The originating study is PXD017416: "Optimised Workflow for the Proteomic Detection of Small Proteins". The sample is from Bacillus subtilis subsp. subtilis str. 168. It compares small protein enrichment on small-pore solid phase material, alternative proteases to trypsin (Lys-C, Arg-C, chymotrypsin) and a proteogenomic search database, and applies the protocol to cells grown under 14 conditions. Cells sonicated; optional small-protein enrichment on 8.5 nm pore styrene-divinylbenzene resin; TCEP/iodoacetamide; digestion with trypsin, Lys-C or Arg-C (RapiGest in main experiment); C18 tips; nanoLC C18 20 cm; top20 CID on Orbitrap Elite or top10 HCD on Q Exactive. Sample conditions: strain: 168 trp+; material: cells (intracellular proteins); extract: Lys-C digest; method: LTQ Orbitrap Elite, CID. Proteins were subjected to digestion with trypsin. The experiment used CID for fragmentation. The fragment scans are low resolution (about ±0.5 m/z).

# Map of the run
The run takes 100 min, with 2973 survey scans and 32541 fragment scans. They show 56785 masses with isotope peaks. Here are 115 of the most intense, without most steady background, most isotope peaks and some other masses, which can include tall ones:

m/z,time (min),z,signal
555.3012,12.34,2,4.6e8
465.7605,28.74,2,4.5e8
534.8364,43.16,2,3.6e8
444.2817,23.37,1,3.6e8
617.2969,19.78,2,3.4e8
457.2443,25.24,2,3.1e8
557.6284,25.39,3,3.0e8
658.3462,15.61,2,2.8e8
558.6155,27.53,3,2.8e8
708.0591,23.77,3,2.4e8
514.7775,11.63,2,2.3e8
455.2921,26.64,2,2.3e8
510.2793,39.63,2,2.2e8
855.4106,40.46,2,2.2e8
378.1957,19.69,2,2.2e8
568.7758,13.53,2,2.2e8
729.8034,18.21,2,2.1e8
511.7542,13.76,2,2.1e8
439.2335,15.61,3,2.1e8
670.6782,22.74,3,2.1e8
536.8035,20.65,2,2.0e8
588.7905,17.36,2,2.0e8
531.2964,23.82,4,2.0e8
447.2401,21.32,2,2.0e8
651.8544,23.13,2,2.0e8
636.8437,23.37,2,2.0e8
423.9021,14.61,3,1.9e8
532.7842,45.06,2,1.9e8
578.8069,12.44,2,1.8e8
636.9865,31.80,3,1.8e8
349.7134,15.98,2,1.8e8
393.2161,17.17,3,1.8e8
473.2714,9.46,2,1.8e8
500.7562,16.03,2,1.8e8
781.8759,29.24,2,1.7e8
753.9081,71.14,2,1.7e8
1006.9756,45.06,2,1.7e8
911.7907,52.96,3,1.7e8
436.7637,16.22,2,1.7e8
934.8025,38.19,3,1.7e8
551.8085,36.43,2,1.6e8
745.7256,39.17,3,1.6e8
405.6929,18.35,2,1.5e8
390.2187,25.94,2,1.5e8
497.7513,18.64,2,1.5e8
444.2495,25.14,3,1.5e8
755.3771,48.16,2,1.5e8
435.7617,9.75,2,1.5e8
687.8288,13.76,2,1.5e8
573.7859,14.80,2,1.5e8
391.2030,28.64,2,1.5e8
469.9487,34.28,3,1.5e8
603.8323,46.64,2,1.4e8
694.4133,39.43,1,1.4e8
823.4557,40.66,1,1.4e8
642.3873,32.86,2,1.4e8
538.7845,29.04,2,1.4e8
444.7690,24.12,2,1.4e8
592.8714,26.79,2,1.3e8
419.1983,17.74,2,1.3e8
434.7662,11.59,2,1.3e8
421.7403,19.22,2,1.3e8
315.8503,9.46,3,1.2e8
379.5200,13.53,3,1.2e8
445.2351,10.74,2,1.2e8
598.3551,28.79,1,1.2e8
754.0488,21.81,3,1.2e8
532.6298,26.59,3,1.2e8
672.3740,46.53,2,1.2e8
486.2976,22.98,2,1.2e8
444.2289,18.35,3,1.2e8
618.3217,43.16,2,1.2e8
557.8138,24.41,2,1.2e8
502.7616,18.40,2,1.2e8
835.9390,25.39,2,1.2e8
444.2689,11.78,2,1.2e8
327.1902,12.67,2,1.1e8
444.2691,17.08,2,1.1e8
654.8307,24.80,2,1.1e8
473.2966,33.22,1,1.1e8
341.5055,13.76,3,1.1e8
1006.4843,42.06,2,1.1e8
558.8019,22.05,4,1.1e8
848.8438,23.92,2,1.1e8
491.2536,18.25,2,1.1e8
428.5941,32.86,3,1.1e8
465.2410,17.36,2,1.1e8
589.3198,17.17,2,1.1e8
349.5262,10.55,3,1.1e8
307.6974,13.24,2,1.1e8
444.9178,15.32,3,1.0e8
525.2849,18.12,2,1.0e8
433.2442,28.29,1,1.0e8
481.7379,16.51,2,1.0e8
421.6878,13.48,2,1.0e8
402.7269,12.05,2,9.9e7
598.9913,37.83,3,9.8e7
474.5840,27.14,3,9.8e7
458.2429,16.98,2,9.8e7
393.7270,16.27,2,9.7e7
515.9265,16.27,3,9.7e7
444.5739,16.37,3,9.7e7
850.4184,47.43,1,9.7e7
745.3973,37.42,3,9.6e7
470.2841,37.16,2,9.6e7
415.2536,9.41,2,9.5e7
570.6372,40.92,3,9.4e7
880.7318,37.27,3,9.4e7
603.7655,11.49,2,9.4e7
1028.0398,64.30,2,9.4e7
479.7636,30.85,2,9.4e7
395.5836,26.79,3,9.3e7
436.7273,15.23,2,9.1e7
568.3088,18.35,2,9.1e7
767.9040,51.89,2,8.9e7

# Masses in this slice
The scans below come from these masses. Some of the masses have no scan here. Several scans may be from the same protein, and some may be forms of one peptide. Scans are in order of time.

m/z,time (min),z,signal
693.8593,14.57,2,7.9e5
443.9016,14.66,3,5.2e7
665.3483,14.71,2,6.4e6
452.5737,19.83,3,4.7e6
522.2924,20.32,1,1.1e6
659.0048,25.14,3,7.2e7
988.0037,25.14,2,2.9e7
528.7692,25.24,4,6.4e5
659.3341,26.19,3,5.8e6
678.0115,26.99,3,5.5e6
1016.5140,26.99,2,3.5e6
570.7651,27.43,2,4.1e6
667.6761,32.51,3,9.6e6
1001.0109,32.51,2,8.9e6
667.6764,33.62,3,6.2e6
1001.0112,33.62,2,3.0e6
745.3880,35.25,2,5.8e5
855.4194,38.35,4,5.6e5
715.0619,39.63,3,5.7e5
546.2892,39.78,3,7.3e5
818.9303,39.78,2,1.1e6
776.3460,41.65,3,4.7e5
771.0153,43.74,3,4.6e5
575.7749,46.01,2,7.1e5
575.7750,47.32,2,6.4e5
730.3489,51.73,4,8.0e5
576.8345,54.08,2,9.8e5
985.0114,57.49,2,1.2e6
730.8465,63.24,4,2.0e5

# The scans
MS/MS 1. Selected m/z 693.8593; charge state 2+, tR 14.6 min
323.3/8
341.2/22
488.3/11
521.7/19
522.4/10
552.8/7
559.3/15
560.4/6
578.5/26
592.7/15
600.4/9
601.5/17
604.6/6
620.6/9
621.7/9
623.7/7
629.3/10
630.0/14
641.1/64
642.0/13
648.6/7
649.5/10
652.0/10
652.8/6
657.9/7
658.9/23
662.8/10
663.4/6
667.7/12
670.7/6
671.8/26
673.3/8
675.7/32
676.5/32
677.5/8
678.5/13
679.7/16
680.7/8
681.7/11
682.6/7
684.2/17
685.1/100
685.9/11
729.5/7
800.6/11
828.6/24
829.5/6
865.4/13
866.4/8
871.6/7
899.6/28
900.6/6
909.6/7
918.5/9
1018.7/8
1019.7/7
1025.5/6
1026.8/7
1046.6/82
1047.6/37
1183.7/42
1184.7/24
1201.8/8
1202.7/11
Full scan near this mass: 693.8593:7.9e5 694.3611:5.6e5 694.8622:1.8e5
Suggested sequence: SGAEVREVAFH[Carbamidomethyl]K - 70% or none of these - 30%
Source protein: S-adenosylmethionine decarboxylase proenzyme (speH, O34426), if the peptide is right
Fragment matches: 323.3 is y2-H2O | 341.2 is y2 | 488.3 is y3 | 559.3 is y4 | 560.4 is y4 isotope | 600.4 is b6 | 685.1 is precursor-H2O²⁺ | 729.5 is b7 | 828.6 is b8 | 829.5 is b8 isotope | 871.6 is a9 | 899.6 is b9 | 900.6 is b9 isotope | 1046.6 is b10 | 1047.6 is b10 isotope

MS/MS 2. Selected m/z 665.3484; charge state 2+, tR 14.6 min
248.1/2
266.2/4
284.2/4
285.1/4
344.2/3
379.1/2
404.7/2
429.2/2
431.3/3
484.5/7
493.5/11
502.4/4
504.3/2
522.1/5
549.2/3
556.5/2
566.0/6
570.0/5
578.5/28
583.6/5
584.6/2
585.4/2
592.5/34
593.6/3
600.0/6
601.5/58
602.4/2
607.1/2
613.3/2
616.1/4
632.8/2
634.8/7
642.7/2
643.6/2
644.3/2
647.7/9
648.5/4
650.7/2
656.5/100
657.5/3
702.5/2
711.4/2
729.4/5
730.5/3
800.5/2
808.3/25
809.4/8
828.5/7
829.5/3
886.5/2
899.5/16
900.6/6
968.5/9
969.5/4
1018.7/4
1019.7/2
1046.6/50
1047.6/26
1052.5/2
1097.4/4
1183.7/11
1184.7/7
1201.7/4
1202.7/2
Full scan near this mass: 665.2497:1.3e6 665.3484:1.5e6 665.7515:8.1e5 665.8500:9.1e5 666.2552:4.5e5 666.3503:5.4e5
Suggested sequence: SGAEVREVAFHK - 99%
Source protein: S-adenosylmethionine decarboxylase proenzyme (speH, O34426)
Fragment matches: 266.2 is y2-H2O | 284.2 is y2 | 431.3 is y3 | 493.5 is y8²⁺ | 502.4 is y4 | 592.5 is b11²⁺ | 601.5 is y5 | 602.4 is y5 isotope | 656.5 is precursor-H2O²⁺ | 711.4 is b7-H2O | 729.4 is b7 | 800.5 is a8 | 828.5 is b8 | 829.5 is b8 isotope | 899.5 is b9 | 900.6 is b9 isotope | 1046.6 is b10 | 1047.6 is b10 isotope | 1183.7 is b11 | 1184.7 is b11 isotope

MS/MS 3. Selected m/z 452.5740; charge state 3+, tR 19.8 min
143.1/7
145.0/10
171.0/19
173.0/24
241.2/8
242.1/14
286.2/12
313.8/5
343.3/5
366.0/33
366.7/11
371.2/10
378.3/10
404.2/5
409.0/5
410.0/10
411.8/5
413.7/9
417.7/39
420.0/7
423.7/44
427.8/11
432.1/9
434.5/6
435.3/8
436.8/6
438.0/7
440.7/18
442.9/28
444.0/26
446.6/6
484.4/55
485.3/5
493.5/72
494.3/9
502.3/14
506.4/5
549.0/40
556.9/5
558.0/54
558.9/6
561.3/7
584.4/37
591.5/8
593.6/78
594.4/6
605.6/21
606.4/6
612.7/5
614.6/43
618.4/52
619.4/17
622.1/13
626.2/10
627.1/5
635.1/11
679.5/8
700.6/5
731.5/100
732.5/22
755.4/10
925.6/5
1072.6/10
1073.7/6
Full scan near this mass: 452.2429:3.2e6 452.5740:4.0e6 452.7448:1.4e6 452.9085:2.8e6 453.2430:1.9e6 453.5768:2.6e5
Relative to scan 2, this peptide measures about 26.02 Da heavier. Recurring here: scan 2's y4 and y8²⁺. Shifted by that mass, divided by the ion's charge: scan 2's b7 to 755.4, b9 to 925.6, b10 to 1072.6, b11²⁺ to 605.6.
Suggested sequence: [Delta:H(2)C(2)]-SGAEVREVAFHK - 75% or none of these - 25%
Source protein: S-adenosylmethionine decarboxylase proenzyme (speH, O34426), if the peptide is right
Fragment matches: 143.1 is a2 | 171.0 is b2 | 242.1 is b3 | 313.8 is b6²⁺ | 366.0 is y6²⁺ | 371.2 is b4 | 378.3 is b7²⁺ | 427.8 is b8²⁺ | 446.6 is precursor-H2O³⁺ | 484.4 is y8-H2O²⁺ or y4-H2O | 493.5 is y8²⁺ | 502.3 is y4 | 558.0 is y9²⁺ | 593.6 is y10²⁺ | 605.6 is b11²⁺ | 622.1 is y11²⁺ | 626.2 is b6 | 627.1 is b6 isotope | 755.4 is b7 | 925.6 is b9 | 1072.6 is b10 | 1073.7 is b10 isotope

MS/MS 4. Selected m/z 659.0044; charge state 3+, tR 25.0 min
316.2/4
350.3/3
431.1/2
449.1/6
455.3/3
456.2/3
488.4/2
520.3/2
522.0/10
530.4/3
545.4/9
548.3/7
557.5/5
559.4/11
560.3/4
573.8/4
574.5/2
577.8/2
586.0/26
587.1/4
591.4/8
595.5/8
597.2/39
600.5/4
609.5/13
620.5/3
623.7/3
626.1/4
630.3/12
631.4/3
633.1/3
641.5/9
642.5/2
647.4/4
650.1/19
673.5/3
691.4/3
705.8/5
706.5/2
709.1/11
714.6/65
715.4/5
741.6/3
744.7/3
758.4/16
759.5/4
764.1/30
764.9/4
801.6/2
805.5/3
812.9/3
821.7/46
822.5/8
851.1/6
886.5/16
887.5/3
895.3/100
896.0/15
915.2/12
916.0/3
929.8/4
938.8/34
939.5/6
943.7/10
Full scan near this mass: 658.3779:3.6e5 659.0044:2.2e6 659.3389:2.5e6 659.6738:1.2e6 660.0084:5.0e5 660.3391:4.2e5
Suggested sequence: VSFDVEQGARGAQAANVQK - 99%
Source protein: Cold shock protein CspC (cspC, P39158)
Fragment matches: 449.1 is b4 | 522.0 is y10²⁺ | 545.4 is b10²⁺ | 548.3 is b5 | 559.4 is y5 | 560.3 is y5 isotope | 573.8 is b11²⁺ | 586.0 is y12²⁺ | 597.2 is y17³⁺ | 609.5 is b12²⁺ | 630.3 is y6 | 631.4 is y6 isotope | 650.1 is y13²⁺ | 709.1 is b14²⁺ | 714.6 is y14²⁺ | 758.4 is y7 | 759.5 is y7 isotope | 764.1 is y15²⁺ | 805.5 is b7 | 821.7 is y16²⁺ | 886.5 is y9 | 887.5 is y9 isotope | 895.3 is y17²⁺ | 915.2 is b18²⁺ | 938.8 is y18²⁺

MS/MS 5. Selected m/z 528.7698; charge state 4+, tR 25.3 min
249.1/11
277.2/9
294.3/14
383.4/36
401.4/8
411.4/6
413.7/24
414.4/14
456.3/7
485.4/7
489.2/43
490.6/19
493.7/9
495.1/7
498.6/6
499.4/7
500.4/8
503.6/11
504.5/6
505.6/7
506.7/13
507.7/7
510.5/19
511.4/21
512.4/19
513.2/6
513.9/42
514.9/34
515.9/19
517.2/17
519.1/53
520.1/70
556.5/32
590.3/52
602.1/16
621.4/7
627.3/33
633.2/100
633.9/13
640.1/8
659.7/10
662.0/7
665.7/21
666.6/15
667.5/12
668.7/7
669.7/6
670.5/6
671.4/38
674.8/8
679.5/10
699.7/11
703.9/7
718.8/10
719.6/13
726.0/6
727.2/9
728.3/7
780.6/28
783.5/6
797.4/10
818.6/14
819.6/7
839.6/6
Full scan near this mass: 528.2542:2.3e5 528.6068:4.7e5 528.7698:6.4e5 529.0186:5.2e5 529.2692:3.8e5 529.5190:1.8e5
Suggested sequence: unknown

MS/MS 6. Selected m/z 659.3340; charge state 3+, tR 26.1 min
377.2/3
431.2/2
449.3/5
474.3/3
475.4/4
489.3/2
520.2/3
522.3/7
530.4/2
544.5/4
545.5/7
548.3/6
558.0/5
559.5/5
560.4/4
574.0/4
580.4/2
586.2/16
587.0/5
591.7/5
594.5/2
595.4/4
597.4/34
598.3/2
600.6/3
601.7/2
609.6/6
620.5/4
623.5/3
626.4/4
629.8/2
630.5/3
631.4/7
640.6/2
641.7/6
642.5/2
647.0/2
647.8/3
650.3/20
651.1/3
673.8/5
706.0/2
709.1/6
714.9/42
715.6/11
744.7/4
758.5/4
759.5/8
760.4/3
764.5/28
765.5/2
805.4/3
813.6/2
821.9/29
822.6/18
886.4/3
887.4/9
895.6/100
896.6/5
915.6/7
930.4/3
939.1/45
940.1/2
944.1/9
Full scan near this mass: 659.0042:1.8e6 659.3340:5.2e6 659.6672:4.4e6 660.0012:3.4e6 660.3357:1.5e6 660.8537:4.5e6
Suggested sequence: VSFDVEQGARGAQAANVQ[Deamidated]K - 40% or VSFDVEQGARGAQAAN[Deamidated]VQK - 40% or VSFDVEQGARGAQ[Deamidated]AANVQK - 15%
Too few site-determining ions to place the modification firmly.
Source protein: Cold shock protein CspC (cspC, P39158)
Fragment matches (first sequence): 449.3 is b4 | 489.3 is y4 | 548.3 is b5 | 586.2 is y12²⁺ | 597.4 is y17³⁺ | 631.4 is y6 | 650.3 is y13²⁺ | 714.9 is y14²⁺ | 759.5 is y7 | 760.4 is y7 isotope | 764.5 is y15²⁺ | 805.4 is b7 | 821.9 is y16²⁺ | 887.4 is y9 | 895.6 is y17²⁺ | 939.1 is y18²⁺

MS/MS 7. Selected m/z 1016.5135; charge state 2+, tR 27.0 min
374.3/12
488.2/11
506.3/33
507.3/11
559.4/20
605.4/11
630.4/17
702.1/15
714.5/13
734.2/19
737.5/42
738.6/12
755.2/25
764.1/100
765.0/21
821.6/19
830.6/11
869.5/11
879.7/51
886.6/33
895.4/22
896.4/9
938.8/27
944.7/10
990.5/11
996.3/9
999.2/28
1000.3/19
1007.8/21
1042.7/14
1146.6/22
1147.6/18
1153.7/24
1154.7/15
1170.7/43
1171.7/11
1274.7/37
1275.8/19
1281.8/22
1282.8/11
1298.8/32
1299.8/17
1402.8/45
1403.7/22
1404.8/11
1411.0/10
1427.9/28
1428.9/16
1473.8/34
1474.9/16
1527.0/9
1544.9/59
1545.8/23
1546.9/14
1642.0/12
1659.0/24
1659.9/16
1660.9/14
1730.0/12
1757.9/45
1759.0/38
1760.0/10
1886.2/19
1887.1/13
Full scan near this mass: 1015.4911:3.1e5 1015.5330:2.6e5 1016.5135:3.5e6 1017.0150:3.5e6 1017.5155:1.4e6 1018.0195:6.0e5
Compared with scan 4, the neutral mass is about 57.02 Da heavier. Recurring here: that scan's y5, y6, y9, y14²⁺, y15²⁺ and y18²⁺. Moved by the same mass, divided by the ion's charge: scan 4's b4 to 506.3, b5 to 605.4, b14²⁺ to 737.5.
Suggested sequence: [Carbamidomethyl]-VSFDVEQGARGAQAANVQK - 90%
Source protein: Cold shock protein CspC (cspC, P39158)
Fragment matches: 374.3 is y3 | 488.2 is b4-H2O or y4 | 506.3 is b4 | 507.3 is b4 isotope | 559.4 is y5 | 605.4 is b5 | 630.4 is y6 | 702.1 is b13²⁺ | 714.5 is y14²⁺ | 737.5 is b14²⁺ | 764.1 is y15²⁺ | 869.5 is y9-NH3 | 879.7 is b17²⁺ | 886.6 is y9 | 938.8 is y18²⁺ | 990.5 is b9 | 1007.8 is precursor-H2O²⁺ | 1042.7 is y10 | 1146.6 is b10 | 1147.6 is b10 isotope | 1153.7 is y12-NH3 | 1154.7 is y12-NH3 isotope | 1170.7 is y12 | 1171.7 is y12 isotope | 1274.7 is b12 | 1275.8 is b12 isotope | 1281.8 is y13-NH3 | 1282.8 is y13-NH3 isotope | 1298.8 is y13 | 1299.8 is y13 isotope | 1402.8 is b13 | 1403.7 is b13 isotope | 1427.9 is y14 | 1428.9 is y14 isotope | 1473.8 is b14 | 1474.9 is b14 isotope | 1527.0 is y15 | 1544.9 is b15 | 1545.8 is b15 isotope | 1642.0 is y16 | 1659.0 is b16 | 1659.9 is b16 isotope | 1730.0 is a17 | 1757.9 is b17 | 1759.0 is b17 isotope

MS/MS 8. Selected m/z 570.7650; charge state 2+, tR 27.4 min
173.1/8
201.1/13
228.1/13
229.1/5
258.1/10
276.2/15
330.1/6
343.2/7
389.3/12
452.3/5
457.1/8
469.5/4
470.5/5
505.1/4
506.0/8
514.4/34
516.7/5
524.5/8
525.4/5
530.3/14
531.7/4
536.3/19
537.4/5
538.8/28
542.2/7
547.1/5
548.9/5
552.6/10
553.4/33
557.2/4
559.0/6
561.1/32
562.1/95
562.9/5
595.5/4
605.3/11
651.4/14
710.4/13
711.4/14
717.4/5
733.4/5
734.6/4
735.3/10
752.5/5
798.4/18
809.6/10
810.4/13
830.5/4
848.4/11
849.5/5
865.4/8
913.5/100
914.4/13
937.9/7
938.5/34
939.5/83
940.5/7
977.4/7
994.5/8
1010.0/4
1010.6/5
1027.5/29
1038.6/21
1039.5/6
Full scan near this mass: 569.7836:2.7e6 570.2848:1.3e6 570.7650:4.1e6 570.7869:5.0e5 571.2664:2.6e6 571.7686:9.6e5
Suggested sequence: LNDM[Oxidation]DFIEK - 99%
Source protein: S-adenosylmethionine decarboxylase proenzyme (speH, O34426)
Fragment matches: 228.1 is b2 | 258.1 is y2-H2O | 276.2 is y2 | 343.2 is b3 | 389.3 is y3 | 514.4 is y8²⁺ | 536.3 is y4 | 537.4 is y4 isotope | 562.1 is precursor-H2O²⁺ | 605.3 is b5 | 651.4 is y5 | 735.3 is b6-NH3 | 752.5 is b6 | 798.4 is y6 | 848.4 is b7-NH3 | 849.5 is b7-NH3 isotope | 865.4 is b7 | 913.5 is y7 | 914.4 is y7 isotope | 977.4 is b8-NH3 | 994.5 is b8 | 1027.5 is y8

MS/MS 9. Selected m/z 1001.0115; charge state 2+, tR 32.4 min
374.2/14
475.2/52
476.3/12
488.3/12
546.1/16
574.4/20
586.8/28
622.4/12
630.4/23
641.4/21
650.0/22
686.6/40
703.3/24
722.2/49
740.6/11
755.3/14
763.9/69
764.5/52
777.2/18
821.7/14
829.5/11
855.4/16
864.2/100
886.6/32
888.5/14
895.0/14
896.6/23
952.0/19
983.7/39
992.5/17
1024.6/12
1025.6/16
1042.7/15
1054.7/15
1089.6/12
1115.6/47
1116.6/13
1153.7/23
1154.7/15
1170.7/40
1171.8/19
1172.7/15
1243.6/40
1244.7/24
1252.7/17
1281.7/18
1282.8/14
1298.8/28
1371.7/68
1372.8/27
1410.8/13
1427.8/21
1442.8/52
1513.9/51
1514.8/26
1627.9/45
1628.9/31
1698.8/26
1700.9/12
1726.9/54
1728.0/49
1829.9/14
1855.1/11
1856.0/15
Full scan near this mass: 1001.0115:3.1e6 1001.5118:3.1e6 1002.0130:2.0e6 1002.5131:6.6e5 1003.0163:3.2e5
Against scan 4, this peptide measures about 26.02 Da heavier. The peaks in common include that scan's y6, y9, y13²⁺, y15²⁺, y16²⁺ and y17²⁺. Moved by the same mass, divided by the ion's charge: scan 4's b4 to 475.2, b5 to 574.4, b11²⁺ to 586.8, b12²⁺ to 622.4.
Suggested sequence: [Delta:H(2)C(2)]-VSFDVEQGARGAQAANVQK - 90%
Source protein: Cold shock protein CspC (cspC, P39158)
Fragment matches: 374.2 is y3 | 475.2 is b4 | 476.3 is b4 isotope | 488.3 is y4 | 574.4 is b5 | 586.8 is b11²⁺ | 622.4 is b12²⁺ | 630.4 is y6 | 650.0 is y13²⁺ | 686.6 is b13²⁺ | 703.3 is b6 | 763.9 is y15²⁺ | 821.7 is y16²⁺ | 829.5 is y8 | 864.2 is b17²⁺ | 886.6 is y9 | 888.5 is b8 | 895.0 is y17²⁺ | 1024.6 is y10-H2O | 1025.6 is y10-NH3 | 1042.7 is y10 | 1115.6 is b10 | 1116.6 is b10 isotope | 1153.7 is y12-NH3 | 1154.7 is y12-NH3 isotope | 1170.7 is y12 | 1171.8 is y12 isotope | 1243.6 is b12 | 1244.7 is b12 isotope | 1281.7 is y13-NH3 | 1282.8 is y13-NH3 isotope | 1298.8 is y13 | 1371.7 is b13 | 1372.8 is b13 isotope | 1410.8 is y14-NH3 | 1427.8 is y14 | 1442.8 is b14 | 1513.9 is b15 | 1514.8 is b15 isotope | 1627.9 is b16 | 1628.9 is b16 isotope | 1726.9 is b17 | 1728.0 is b17 isotope | 1855.1 is b18 | 1856.0 is b18 isotope

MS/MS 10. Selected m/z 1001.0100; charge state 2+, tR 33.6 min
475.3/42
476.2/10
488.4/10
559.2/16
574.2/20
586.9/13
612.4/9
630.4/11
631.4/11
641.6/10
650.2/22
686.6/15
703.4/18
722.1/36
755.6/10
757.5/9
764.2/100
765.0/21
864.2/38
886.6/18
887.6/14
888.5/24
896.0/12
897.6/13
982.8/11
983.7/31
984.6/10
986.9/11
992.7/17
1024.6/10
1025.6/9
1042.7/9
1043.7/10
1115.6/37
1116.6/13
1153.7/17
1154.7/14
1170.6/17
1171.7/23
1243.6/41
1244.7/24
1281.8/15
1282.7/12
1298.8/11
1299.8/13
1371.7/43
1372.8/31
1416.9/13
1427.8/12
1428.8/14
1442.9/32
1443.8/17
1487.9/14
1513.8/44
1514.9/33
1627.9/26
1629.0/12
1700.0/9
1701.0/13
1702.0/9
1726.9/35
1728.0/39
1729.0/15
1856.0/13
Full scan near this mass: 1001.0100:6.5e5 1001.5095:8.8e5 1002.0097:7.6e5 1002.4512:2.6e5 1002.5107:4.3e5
Same precursor as scan 9. Recurring here: that scan's y6, y9, y10, y12, y13, y13²⁺, y14 and y15²⁺.
Suggested sequence: [Delta:H(2)C(2)]-VSFDVEQGARGAQAANVQK - 90%
Source protein: Cold shock protein CspC (cspC, P39158)
Fragment matches: 475.3 is b4 | 476.2 is b4 isotope | 488.4 is y4 | 574.2 is b5 | 586.9 is b11²⁺ | 612.4 is y6-H2O | 630.4 is y6 | 650.2 is y13²⁺ | 686.6 is b13²⁺ | 703.4 is b6 | 722.1 is b14²⁺ | 757.5 is b15²⁺ | 764.2 is y15²⁺ | 864.2 is b17²⁺ | 886.6 is y9 | 888.5 is b8 | 1024.6 is y10-H2O | 1042.7 is y10 | 1115.6 is b10 | 1116.6 is b10 isotope | 1170.6 is y12 | 1243.6 is b12 | 1244.7 is b12 isotope | 1281.8 is y13-NH3 | 1282.7 is y13-NH3 isotope | 1298.8 is y13 | 1371.7 is b13 | 1372.8 is b13 isotope | 1427.8 is y14 | 1442.9 is b14 | 1443.8 is b14 isotope | 1513.8 is b15 | 1514.9 is b15 isotope | 1627.9 is b16 | 1629.0 is b16 isotope | 1726.9 is b17 | 1728.0 is b17 isotope

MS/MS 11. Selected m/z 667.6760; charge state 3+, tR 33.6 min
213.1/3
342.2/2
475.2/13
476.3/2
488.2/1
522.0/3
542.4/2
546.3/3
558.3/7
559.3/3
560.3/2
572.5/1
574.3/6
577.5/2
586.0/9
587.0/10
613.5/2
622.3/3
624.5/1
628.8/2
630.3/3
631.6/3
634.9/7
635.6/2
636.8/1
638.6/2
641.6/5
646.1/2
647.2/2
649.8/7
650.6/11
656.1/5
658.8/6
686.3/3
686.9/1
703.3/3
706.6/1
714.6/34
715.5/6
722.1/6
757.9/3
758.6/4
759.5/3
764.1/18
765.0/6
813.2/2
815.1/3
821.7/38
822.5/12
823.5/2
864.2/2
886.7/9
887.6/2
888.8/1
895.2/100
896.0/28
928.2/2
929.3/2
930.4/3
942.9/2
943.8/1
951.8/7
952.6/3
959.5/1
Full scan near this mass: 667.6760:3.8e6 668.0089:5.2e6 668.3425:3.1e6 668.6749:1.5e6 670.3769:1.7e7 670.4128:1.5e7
Same neutral mass as scan 10, at another charge and at about the same time. Recurring here: that scan's b5, b6, b11²⁺, b14²⁺, b17²⁺, y6, y13²⁺ and y15²⁺.
Suggested sequence: [Delta:H(2)C(2)]-VSFDVEQGARGAQAANVQK - 85% or none of these - 15%
Source protein: Cold shock protein CspC (cspC, P39158)
Fragment matches: 213.1 is b2 | 475.2 is b4 | 476.3 is b4 isotope | 522.0 is y10²⁺ | 558.3 is b10²⁺ | 574.3 is b5 | 586.0 is y12²⁺ | 587.0 is b11²⁺ | 630.3 is y6 | 649.8 is y13²⁺ | 703.3 is b6 | 714.6 is y14²⁺ | 722.1 is b14²⁺ | 758.6 is y7 | 759.5 is y7 isotope | 764.1 is y15²⁺ | 821.7 is y16²⁺ | 864.2 is b17²⁺ | 886.7 is y9 or y17-NH3²⁺ | 895.2 is y17²⁺

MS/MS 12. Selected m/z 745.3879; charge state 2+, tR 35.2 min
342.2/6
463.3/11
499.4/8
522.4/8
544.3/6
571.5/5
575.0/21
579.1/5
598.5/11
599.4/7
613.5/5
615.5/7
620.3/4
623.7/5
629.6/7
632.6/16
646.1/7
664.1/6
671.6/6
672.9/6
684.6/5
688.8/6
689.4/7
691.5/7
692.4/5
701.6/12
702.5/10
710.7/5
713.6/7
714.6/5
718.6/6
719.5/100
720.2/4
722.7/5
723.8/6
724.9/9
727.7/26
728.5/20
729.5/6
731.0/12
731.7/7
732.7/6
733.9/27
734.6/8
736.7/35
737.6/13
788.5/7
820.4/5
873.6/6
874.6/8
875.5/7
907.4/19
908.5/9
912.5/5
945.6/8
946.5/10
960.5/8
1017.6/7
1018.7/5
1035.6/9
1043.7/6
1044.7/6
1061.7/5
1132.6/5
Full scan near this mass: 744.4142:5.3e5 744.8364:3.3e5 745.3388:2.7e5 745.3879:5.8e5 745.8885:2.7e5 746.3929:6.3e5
Suggested sequence: LLDLQSELDRC[Carbamidomethyl]K - 99%
Source protein: Uncharacterized protein YgaB (ygaB, P71080)
Fragment matches: 342.2 is b3 | 463.3 is y3 | 575.0 is y9²⁺ | 632.6 is y10²⁺ | 691.5 is y5 | 736.7 is precursor-H2O²⁺ | 820.4 is y6 | 907.4 is y7 | 908.5 is y7 isotope | 912.5 is b8 | 1017.6 is y8-H2O | 1035.6 is y8

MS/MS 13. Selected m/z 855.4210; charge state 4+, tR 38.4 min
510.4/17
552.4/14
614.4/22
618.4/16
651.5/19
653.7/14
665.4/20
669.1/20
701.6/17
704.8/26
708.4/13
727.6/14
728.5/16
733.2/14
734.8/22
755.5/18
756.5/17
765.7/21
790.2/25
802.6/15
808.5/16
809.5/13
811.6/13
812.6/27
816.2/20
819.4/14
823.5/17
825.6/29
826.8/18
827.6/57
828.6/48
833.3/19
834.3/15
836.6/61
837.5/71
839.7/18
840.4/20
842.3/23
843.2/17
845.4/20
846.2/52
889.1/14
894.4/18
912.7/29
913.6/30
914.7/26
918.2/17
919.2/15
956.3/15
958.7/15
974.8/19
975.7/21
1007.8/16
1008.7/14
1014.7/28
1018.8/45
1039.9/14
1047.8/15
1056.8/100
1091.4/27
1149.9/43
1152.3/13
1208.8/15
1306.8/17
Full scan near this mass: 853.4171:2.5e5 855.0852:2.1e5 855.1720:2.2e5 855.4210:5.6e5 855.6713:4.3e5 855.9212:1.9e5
Suggested sequence: LIGHSEQELLDAPVSYEAGRQETASALEM[Oxidation]EK with an M+1 precursor - 98%
Source protein: Serine protease Do-like HtrB (htrB, Q9R9I1)
Fragment matches: 552.4 is y4 | 618.4 is b11²⁺ | 665.4 is y5 | 704.8 is y12²⁺ or y19³⁺ | 823.5 is y7 | 842.3 is y23³⁺ or b23³⁺ | 894.4 is y8 or b8 | 958.7 is y17²⁺ | 1056.8 is y19²⁺ | 1149.9 is y21²⁺ | 1306.8 is b12

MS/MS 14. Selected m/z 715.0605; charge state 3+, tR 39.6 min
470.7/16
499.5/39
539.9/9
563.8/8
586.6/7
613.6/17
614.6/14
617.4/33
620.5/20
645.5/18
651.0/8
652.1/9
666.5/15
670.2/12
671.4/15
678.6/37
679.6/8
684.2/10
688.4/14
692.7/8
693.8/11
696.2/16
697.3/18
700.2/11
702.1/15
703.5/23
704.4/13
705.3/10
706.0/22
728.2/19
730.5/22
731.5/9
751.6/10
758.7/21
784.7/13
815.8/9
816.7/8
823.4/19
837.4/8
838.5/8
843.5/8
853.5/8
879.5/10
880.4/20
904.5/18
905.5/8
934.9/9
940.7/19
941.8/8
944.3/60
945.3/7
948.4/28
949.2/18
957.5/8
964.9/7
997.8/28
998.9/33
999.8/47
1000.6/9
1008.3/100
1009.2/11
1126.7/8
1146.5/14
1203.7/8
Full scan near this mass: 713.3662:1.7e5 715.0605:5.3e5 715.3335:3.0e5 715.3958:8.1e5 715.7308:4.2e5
Suggested sequence: KQELEFELEGPIISNRLK - 99%
Source protein: Uncharacterized protein YslB (yslB, P42955)
Fragment matches: 499.5 is y9²⁺ | 563.8 is y10²⁺ | 617.4 is y5 | 620.5 is y11²⁺ | 651.0 is b11²⁺ | 730.5 is y6 | 731.5 is y6 isotope | 758.7 is y13²⁺ | 843.5 is y7 | 879.5 is y15²⁺ | 904.5 is b7 | 905.5 is b7 isotope | 940.7 is y8 | 941.8 is y8 isotope | 944.3 is y16²⁺ | 998.9 is b17²⁺ | 1008.3 is y17²⁺ | 1126.7 is y10 | 1146.5 is b9 | 1203.7 is b10

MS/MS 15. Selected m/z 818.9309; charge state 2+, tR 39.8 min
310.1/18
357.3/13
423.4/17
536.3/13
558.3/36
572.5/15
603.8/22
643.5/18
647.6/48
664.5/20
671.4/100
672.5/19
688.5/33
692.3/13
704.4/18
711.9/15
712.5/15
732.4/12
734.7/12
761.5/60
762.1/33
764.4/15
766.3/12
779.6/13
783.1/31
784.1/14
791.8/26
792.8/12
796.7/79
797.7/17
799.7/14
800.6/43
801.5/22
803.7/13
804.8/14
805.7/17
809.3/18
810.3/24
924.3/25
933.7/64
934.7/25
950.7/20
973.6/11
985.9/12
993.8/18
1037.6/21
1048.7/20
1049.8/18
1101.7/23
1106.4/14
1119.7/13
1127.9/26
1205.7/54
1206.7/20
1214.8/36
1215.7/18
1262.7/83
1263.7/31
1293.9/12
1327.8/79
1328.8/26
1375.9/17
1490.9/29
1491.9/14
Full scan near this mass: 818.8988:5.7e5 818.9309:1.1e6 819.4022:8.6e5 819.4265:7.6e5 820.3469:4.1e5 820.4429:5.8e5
Suggested sequence: DVESSADIRQILYK - 99%
Source protein: Serine protease Do-like HtrB (htrB, Q9R9I1)
Fragment matches: 423.4 is y3 | 536.3 is y4 | 647.6 is y11²⁺ | 664.5 is y5 | 704.4 is b7 | 761.5 is y13²⁺ | 810.3 is precursor-H2O²⁺ | 933.7 is y7 | 934.7 is y7 isotope | 973.6 is b9 | 1048.7 is y8 | 1101.7 is b10 | 1119.7 is y9 | 1214.8 is b11 | 1215.7 is b11 isotope | 1293.9 is y11 | 1327.8 is b12 | 1328.8 is b12 isotope | 1490.9 is b13 | 1491.9 is b13 isotope

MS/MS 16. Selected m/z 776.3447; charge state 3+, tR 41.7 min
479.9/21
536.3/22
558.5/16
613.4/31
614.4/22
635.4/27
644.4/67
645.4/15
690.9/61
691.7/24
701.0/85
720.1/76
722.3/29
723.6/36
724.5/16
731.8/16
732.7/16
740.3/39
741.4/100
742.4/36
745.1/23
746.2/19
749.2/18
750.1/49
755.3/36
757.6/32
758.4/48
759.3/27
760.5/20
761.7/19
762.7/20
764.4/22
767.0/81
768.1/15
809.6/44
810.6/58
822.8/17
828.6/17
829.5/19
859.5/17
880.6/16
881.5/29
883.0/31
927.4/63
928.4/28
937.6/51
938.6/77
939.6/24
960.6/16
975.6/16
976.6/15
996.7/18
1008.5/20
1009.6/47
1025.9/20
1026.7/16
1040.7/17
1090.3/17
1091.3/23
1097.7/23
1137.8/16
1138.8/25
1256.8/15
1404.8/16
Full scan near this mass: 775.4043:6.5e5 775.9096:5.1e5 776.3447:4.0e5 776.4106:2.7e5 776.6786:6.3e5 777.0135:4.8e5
Suggested sequence: M[Oxidation]ETMGRHVISELWGC[Carbamidomethyl]DFDK - 98%
Source protein: S-adenosylmethionine decarboxylase proenzyme (speH, O34426)
Fragment matches: 479.9 is b8²⁺ | 536.3 is b9²⁺ or y13³⁺ | 635.4 is b11-H2O²⁺ | 644.4 is b11²⁺ | 701.0 is b12²⁺ | 722.3 is b6 | 741.4 is y6 | 742.4 is y6 isotope | 822.8 is b14²⁺ | 859.5 is b7 | 881.5 is y14²⁺ | 927.4 is y7 | 928.4 is y7 isotope | 975.6 is y16²⁺ | 1025.9 is y17²⁺ | 1040.7 is y8 | 1091.3 is b18²⁺

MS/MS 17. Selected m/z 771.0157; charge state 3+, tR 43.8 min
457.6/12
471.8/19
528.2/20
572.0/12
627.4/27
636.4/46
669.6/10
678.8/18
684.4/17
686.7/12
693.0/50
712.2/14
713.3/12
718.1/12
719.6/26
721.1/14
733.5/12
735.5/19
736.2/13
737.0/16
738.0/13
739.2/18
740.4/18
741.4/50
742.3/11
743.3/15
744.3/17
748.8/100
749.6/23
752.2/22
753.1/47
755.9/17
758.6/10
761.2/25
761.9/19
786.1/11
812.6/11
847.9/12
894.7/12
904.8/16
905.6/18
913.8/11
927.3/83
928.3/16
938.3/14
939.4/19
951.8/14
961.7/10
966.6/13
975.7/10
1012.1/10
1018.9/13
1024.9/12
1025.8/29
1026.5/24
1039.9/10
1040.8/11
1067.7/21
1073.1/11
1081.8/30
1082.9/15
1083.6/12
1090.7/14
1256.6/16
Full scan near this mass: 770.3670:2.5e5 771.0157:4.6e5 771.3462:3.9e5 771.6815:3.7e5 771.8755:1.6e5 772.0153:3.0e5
Against scan 16, this peptide measures about 15.99 Da lighter. Recurring here: scan 16's y6, y7 and y16²⁺. Moved by the same mass, divided by the ion's charge: scan 16's b8²⁺ to 471.8, b11²⁺ to 636.4, b12²⁺ to 693.0.
Suggested sequence: METMGRHVISELWGC[Carbamidomethyl]DFDK - 99%
Source protein: S-adenosylmethionine decarboxylase proenzyme (speH, O34426)
Fragment matches: 471.8 is b8²⁺ | 528.2 is b9²⁺ | 572.0 is b10²⁺ | 636.4 is b11²⁺ | 693.0 is b12²⁺ | 741.4 is y6 | 742.3 is y6 isotope | 786.1 is b13²⁺ | 894.7 is b15²⁺ | 927.3 is y7 | 928.3 is y7 isotope | 975.7 is y16²⁺ | 1025.8 is b17²⁺ or y17²⁺ | 1090.7 is y18²⁺ | 1256.6 is y10

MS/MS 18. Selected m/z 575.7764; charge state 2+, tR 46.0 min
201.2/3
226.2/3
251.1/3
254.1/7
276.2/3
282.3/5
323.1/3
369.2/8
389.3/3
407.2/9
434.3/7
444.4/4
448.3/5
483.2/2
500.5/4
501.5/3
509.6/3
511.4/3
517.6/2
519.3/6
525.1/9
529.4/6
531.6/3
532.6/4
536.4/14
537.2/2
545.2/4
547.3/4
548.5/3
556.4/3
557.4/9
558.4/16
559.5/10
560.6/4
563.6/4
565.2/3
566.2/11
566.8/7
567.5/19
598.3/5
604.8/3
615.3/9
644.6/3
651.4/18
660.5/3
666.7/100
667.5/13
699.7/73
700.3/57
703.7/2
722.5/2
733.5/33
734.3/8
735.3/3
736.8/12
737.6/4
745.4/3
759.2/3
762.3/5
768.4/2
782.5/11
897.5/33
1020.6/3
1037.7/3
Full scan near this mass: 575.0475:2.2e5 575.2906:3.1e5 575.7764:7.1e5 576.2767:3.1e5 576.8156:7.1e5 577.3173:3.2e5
Relative to scan 8, the neutral mass is about 10.02 Da heavier. Shared peaks include scan 8's y2, y3, y4 and y5. Moved by the same mass: that scan's b5 to 615.3, b6 to 762.3.
Suggested sequence: [Delta:H(2)C(2)]-LNDMDFIEK - 70% or none of these - 30%
Source protein: S-adenosylmethionine decarboxylase proenzyme (speH, O34426), if the peptide is right
Fragment matches: 226.2 is a2 | 254.1 is b2 | 276.2 is y2 | 369.2 is b3 | 389.3 is y3 | 483.2 is b4-NH3 | 536.4 is y4 | 537.2 is y4 isotope | 566.8 is precursor-H2O²⁺ | 598.3 is b5-NH3 | 615.3 is b5 | 651.4 is y5 | 745.4 is b6-NH3 | 762.3 is b6 | 782.5 is y6 | 897.5 is y7

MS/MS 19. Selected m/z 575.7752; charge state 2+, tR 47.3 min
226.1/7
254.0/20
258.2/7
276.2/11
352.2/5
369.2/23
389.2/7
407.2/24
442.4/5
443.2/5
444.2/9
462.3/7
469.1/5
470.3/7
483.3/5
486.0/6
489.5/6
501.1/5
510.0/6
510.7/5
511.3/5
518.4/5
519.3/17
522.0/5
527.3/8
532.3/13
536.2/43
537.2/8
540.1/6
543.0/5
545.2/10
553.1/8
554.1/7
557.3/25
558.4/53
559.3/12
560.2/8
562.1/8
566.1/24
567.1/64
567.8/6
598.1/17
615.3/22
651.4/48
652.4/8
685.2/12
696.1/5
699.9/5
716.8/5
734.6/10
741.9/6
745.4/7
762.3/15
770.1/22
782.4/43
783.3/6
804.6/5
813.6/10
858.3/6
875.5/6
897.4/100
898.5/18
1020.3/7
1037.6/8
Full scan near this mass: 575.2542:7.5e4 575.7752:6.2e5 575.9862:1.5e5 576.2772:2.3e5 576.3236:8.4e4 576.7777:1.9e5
Suggested sequence: [Delta:H(2)C(2)]-LNDMDFIEK - 35% or none of these - 65%
Source protein: S-adenosylmethionine decarboxylase proenzyme (speH, O34426), if the peptide is right
Fragment matches: 226.1 is a2 | 254.0 is b2 | 258.2 is y2-H2O | 276.2 is y2 | 352.2 is b3-NH3 | 369.2 is b3 | 389.2 is y3 | 518.4 is y4-H2O | 519.3 is y4-NH3 | 536.2 is y4 | 537.2 is y4 isotope | 567.1 is precursor-H2O²⁺ | 615.3 is b5 | 651.4 is y5 | 652.4 is y5 isotope | 745.4 is b6-NH3 | 762.3 is b6 | 782.4 is y6 | 783.3 is y6 isotope | 858.3 is b7-NH3 | 875.5 is b7 | 897.4 is y7 | 898.5 is y7 isotope

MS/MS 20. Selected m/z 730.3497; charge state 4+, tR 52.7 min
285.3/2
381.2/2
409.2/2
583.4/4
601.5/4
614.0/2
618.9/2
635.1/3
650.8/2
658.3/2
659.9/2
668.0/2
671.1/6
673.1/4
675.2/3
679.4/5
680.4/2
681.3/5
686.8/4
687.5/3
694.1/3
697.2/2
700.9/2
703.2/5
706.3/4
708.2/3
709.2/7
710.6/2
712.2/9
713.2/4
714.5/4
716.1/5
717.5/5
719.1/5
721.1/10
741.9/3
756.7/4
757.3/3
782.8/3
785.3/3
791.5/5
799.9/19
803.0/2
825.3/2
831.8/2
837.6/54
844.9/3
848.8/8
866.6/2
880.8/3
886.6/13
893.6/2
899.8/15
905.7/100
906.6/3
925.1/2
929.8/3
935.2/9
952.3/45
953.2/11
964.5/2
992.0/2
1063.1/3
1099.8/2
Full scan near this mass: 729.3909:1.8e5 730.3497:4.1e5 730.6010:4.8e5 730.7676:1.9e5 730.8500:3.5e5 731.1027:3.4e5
Suggested sequence: GFGFIERENGDDVFVHFSAIQSDGFK - 99%
Source protein: Cold shock protein CspC (cspC, P39158)
Fragment matches: 409.2 is b4 | 681.3 is y6 | 741.9 is y13²⁺ | 791.5 is y14²⁺ | 799.9 is y21³⁺ | 837.6 is y22³⁺ | 886.6 is y23³⁺ | 899.8 is y24-H2O³⁺ or y24-NH3³⁺ | 905.7 is y24³⁺ | 935.2 is y17²⁺ | 952.3 is y9 | 953.2 is y9 isotope | 992.0 is y18²⁺

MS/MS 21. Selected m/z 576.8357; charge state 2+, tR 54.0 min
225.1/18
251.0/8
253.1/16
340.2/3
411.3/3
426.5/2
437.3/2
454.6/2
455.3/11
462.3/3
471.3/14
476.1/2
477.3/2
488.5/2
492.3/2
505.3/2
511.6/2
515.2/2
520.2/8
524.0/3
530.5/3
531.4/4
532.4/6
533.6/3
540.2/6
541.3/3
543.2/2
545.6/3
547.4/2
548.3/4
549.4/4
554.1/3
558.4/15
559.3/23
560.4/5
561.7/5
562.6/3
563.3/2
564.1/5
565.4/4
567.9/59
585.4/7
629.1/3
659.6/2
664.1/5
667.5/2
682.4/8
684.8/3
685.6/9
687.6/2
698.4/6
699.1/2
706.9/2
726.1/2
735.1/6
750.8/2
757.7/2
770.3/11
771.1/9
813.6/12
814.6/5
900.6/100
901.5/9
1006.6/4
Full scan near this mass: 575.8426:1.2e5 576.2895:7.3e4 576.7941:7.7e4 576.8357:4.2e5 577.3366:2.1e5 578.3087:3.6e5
Suggested sequence: [Delta:H(2)C(2)]-ILSDLNPNIK - 85% or none of these - 15%
Source protein: Uncharacterized protein YxkC (yxkC, P94356)
Fragment matches: 225.1 is a2 | 253.1 is b2 | 340.2 is b3 | 437.3 is b4-H2O | 455.3 is b4 | 471.3 is y4 | 567.9 is precursor-H2O²⁺ | 585.4 is y5 | 682.4 is b6 | 698.4 is y6 | 813.6 is y7 | 814.6 is y7 isotope | 900.6 is y8 | 901.5 is y8 isotope | 1006.6 is b9

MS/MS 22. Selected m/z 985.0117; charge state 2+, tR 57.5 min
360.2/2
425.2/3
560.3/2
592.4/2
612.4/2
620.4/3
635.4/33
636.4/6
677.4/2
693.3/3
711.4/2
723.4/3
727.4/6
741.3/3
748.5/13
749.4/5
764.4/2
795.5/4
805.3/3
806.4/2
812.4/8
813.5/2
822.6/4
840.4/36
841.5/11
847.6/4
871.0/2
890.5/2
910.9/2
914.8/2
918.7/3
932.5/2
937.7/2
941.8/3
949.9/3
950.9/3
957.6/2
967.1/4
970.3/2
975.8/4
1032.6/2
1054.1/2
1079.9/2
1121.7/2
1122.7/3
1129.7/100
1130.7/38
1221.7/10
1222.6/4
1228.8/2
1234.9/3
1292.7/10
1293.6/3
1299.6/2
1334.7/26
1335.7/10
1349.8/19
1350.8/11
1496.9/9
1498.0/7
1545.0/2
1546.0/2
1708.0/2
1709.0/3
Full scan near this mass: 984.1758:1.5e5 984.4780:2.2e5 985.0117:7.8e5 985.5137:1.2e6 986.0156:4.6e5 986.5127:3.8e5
Suggested sequence: VEMIFGYPGGAVLPIYDK - 99%
Source protein: Acetolactate synthase large subunit (ilvB, P37251)
Fragment matches: 360.2 is b3 | 425.2 is y3 | 620.4 is b5 | 635.4 is y5 | 636.4 is y5 isotope | 677.4 is b6 | 748.5 is y6 | 749.4 is y6 isotope | 812.4 is a7 | 822.6 is b7-H2O | 840.4 is b7 | 841.5 is b7 isotope | 847.6 is y7 | 871.0 is y16²⁺ | 918.7 is y8 | 957.6 is y9-H2O | 1122.7 is b11 | 1129.7 is y11 | 1130.7 is y11 isotope | 1221.7 is b12 | 1222.6 is b12 isotope | 1292.7 is y12 | 1293.6 is y12 isotope | 1334.7 is b13 | 1335.7 is b13 isotope | 1349.8 is y13 | 1350.8 is y13 isotope | 1496.9 is y14 | 1498.0 is y14 isotope | 1545.0 is b15 | 1546.0 is b15 isotope | 1708.0 is b16

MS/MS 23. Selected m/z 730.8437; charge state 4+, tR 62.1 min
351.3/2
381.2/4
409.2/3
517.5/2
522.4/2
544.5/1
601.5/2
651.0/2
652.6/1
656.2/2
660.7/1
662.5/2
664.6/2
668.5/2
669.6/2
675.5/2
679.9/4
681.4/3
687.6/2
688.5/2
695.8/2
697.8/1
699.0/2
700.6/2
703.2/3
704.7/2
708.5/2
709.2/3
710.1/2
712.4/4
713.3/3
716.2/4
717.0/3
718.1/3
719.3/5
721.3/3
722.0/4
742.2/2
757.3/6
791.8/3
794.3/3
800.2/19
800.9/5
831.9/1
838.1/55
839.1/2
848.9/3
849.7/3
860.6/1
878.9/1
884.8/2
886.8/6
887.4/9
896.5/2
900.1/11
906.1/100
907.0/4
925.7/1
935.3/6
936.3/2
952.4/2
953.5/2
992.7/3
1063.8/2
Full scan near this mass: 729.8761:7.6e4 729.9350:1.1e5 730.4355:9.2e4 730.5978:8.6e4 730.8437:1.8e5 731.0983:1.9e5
Suggested sequence: GFGFIEREN[Deamidated]GDDVFVHFSAIQSDGFK with an M+1 precursor - 85% or none of these - 15%
Source protein: Cold shock protein CspC (cspC, P39158)
Fragment matches: 409.2 is b4 | 681.4 is y6 | 800.2 is y21³⁺ | 838.1 is y22³⁺ | 848.9 is y15²⁺ | 900.1 is y24-H2O³⁺ or y24-NH3³⁺ | 906.1 is y24³⁺ or y16²⁺ | 952.4 is y9 | 953.5 is y9 isotope | 992.7 is y18²⁺

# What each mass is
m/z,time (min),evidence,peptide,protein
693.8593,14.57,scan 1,SGAEVREVAFH[Carbamidomethyl]K (uncertain),"speH, if the peptide is right"
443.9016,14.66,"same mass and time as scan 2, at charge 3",SGAEVREVAFHK,speH
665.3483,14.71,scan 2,SGAEVREVAFHK,speH
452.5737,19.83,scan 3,[Delta:H(2)C(2)]-SGAEVREVAFHK (uncertain),"speH, if the peptide is right"
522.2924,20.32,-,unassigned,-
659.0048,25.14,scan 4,VSFDVEQGARGAQAANVQK,cspC
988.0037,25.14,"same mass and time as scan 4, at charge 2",VSFDVEQGARGAQAANVQK,cspC
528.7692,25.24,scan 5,unassigned,-
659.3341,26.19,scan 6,VSFDVEQGARGAQAANVQ[Deamidated]K (site uncertain),cspC
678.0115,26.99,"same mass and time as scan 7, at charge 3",[Carbamidomethyl]-VSFDVEQGARGAQAANVQK,cspC
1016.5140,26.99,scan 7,[Carbamidomethyl]-VSFDVEQGARGAQAANVQK,cspC
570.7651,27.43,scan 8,LNDM[Oxidation]DFIEK,speH
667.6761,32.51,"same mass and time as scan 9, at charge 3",[Delta:H(2)C(2)]-VSFDVEQGARGAQAANVQK,cspC
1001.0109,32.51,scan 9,[Delta:H(2)C(2)]-VSFDVEQGARGAQAANVQK,cspC
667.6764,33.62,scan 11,[Delta:H(2)C(2)]-VSFDVEQGARGAQAANVQK,cspC
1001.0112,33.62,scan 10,[Delta:H(2)C(2)]-VSFDVEQGARGAQAANVQK,cspC
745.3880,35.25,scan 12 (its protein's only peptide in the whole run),LLDLQSELDRC[Carbamidomethyl]K,ygaB (rests on one peptide)
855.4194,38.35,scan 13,LIGHSEQELLDAPVSYEAGRQETASALEM[Oxidation]EK with an M+1 precursor,htrB
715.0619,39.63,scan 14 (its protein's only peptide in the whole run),KQELEFELEGPIISNRLK,yslB (rests on one peptide)
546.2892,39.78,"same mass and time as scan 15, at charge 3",DVESSADIRQILYK,htrB
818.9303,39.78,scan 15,DVESSADIRQILYK,htrB
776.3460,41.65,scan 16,M[Oxidation]ETMGRHVISELWGC[Carbamidomethyl]DFDK,speH
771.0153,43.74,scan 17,METMGRHVISELWGC[Carbamidomethyl]DFDK,speH
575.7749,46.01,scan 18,[Delta:H(2)C(2)]-LNDMDFIEK (uncertain),"speH, if the peptide is right"
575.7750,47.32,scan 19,[Delta:H(2)C(2)]-LNDMDFIEK (only a guess),"speH, if the peptide is right"
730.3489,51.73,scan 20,GFGFIERENGDDVFVHFSAIQSDGFK,cspC
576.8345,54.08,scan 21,[Delta:H(2)C(2)]-ILSDLNPNIK,yxkC
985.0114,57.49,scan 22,VEMIFGYPGGAVLPIYDK,ilvB
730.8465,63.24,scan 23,GFGFIEREN[Deamidated]GDDVFVHFSAIQSDGFK with an M+1 precursor,cspC

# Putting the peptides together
- Scans 2, 8, 16 and 17: 3 peptides of S-adenosylmethionine decarboxylase proenzyme (speH, O34426). These scans cover residues 1-28 and 37-48 of its 126 residues. Scans 1, 3, 18 and 19 may belong here too.
- Scans 4, 6, 7, 9, 10, 11, 20 and 23: 2 peptides of Cold shock protein CspC (cspC, P39158). These scans cover residues 14-39 and 47-65 of its 66 residues.
- Scans 13 and 15: 2 peptides of Serine protease Do-like HtrB (htrB, Q9R9I1). These scans cover residues 29-59 and 411-424 of its 458 residues.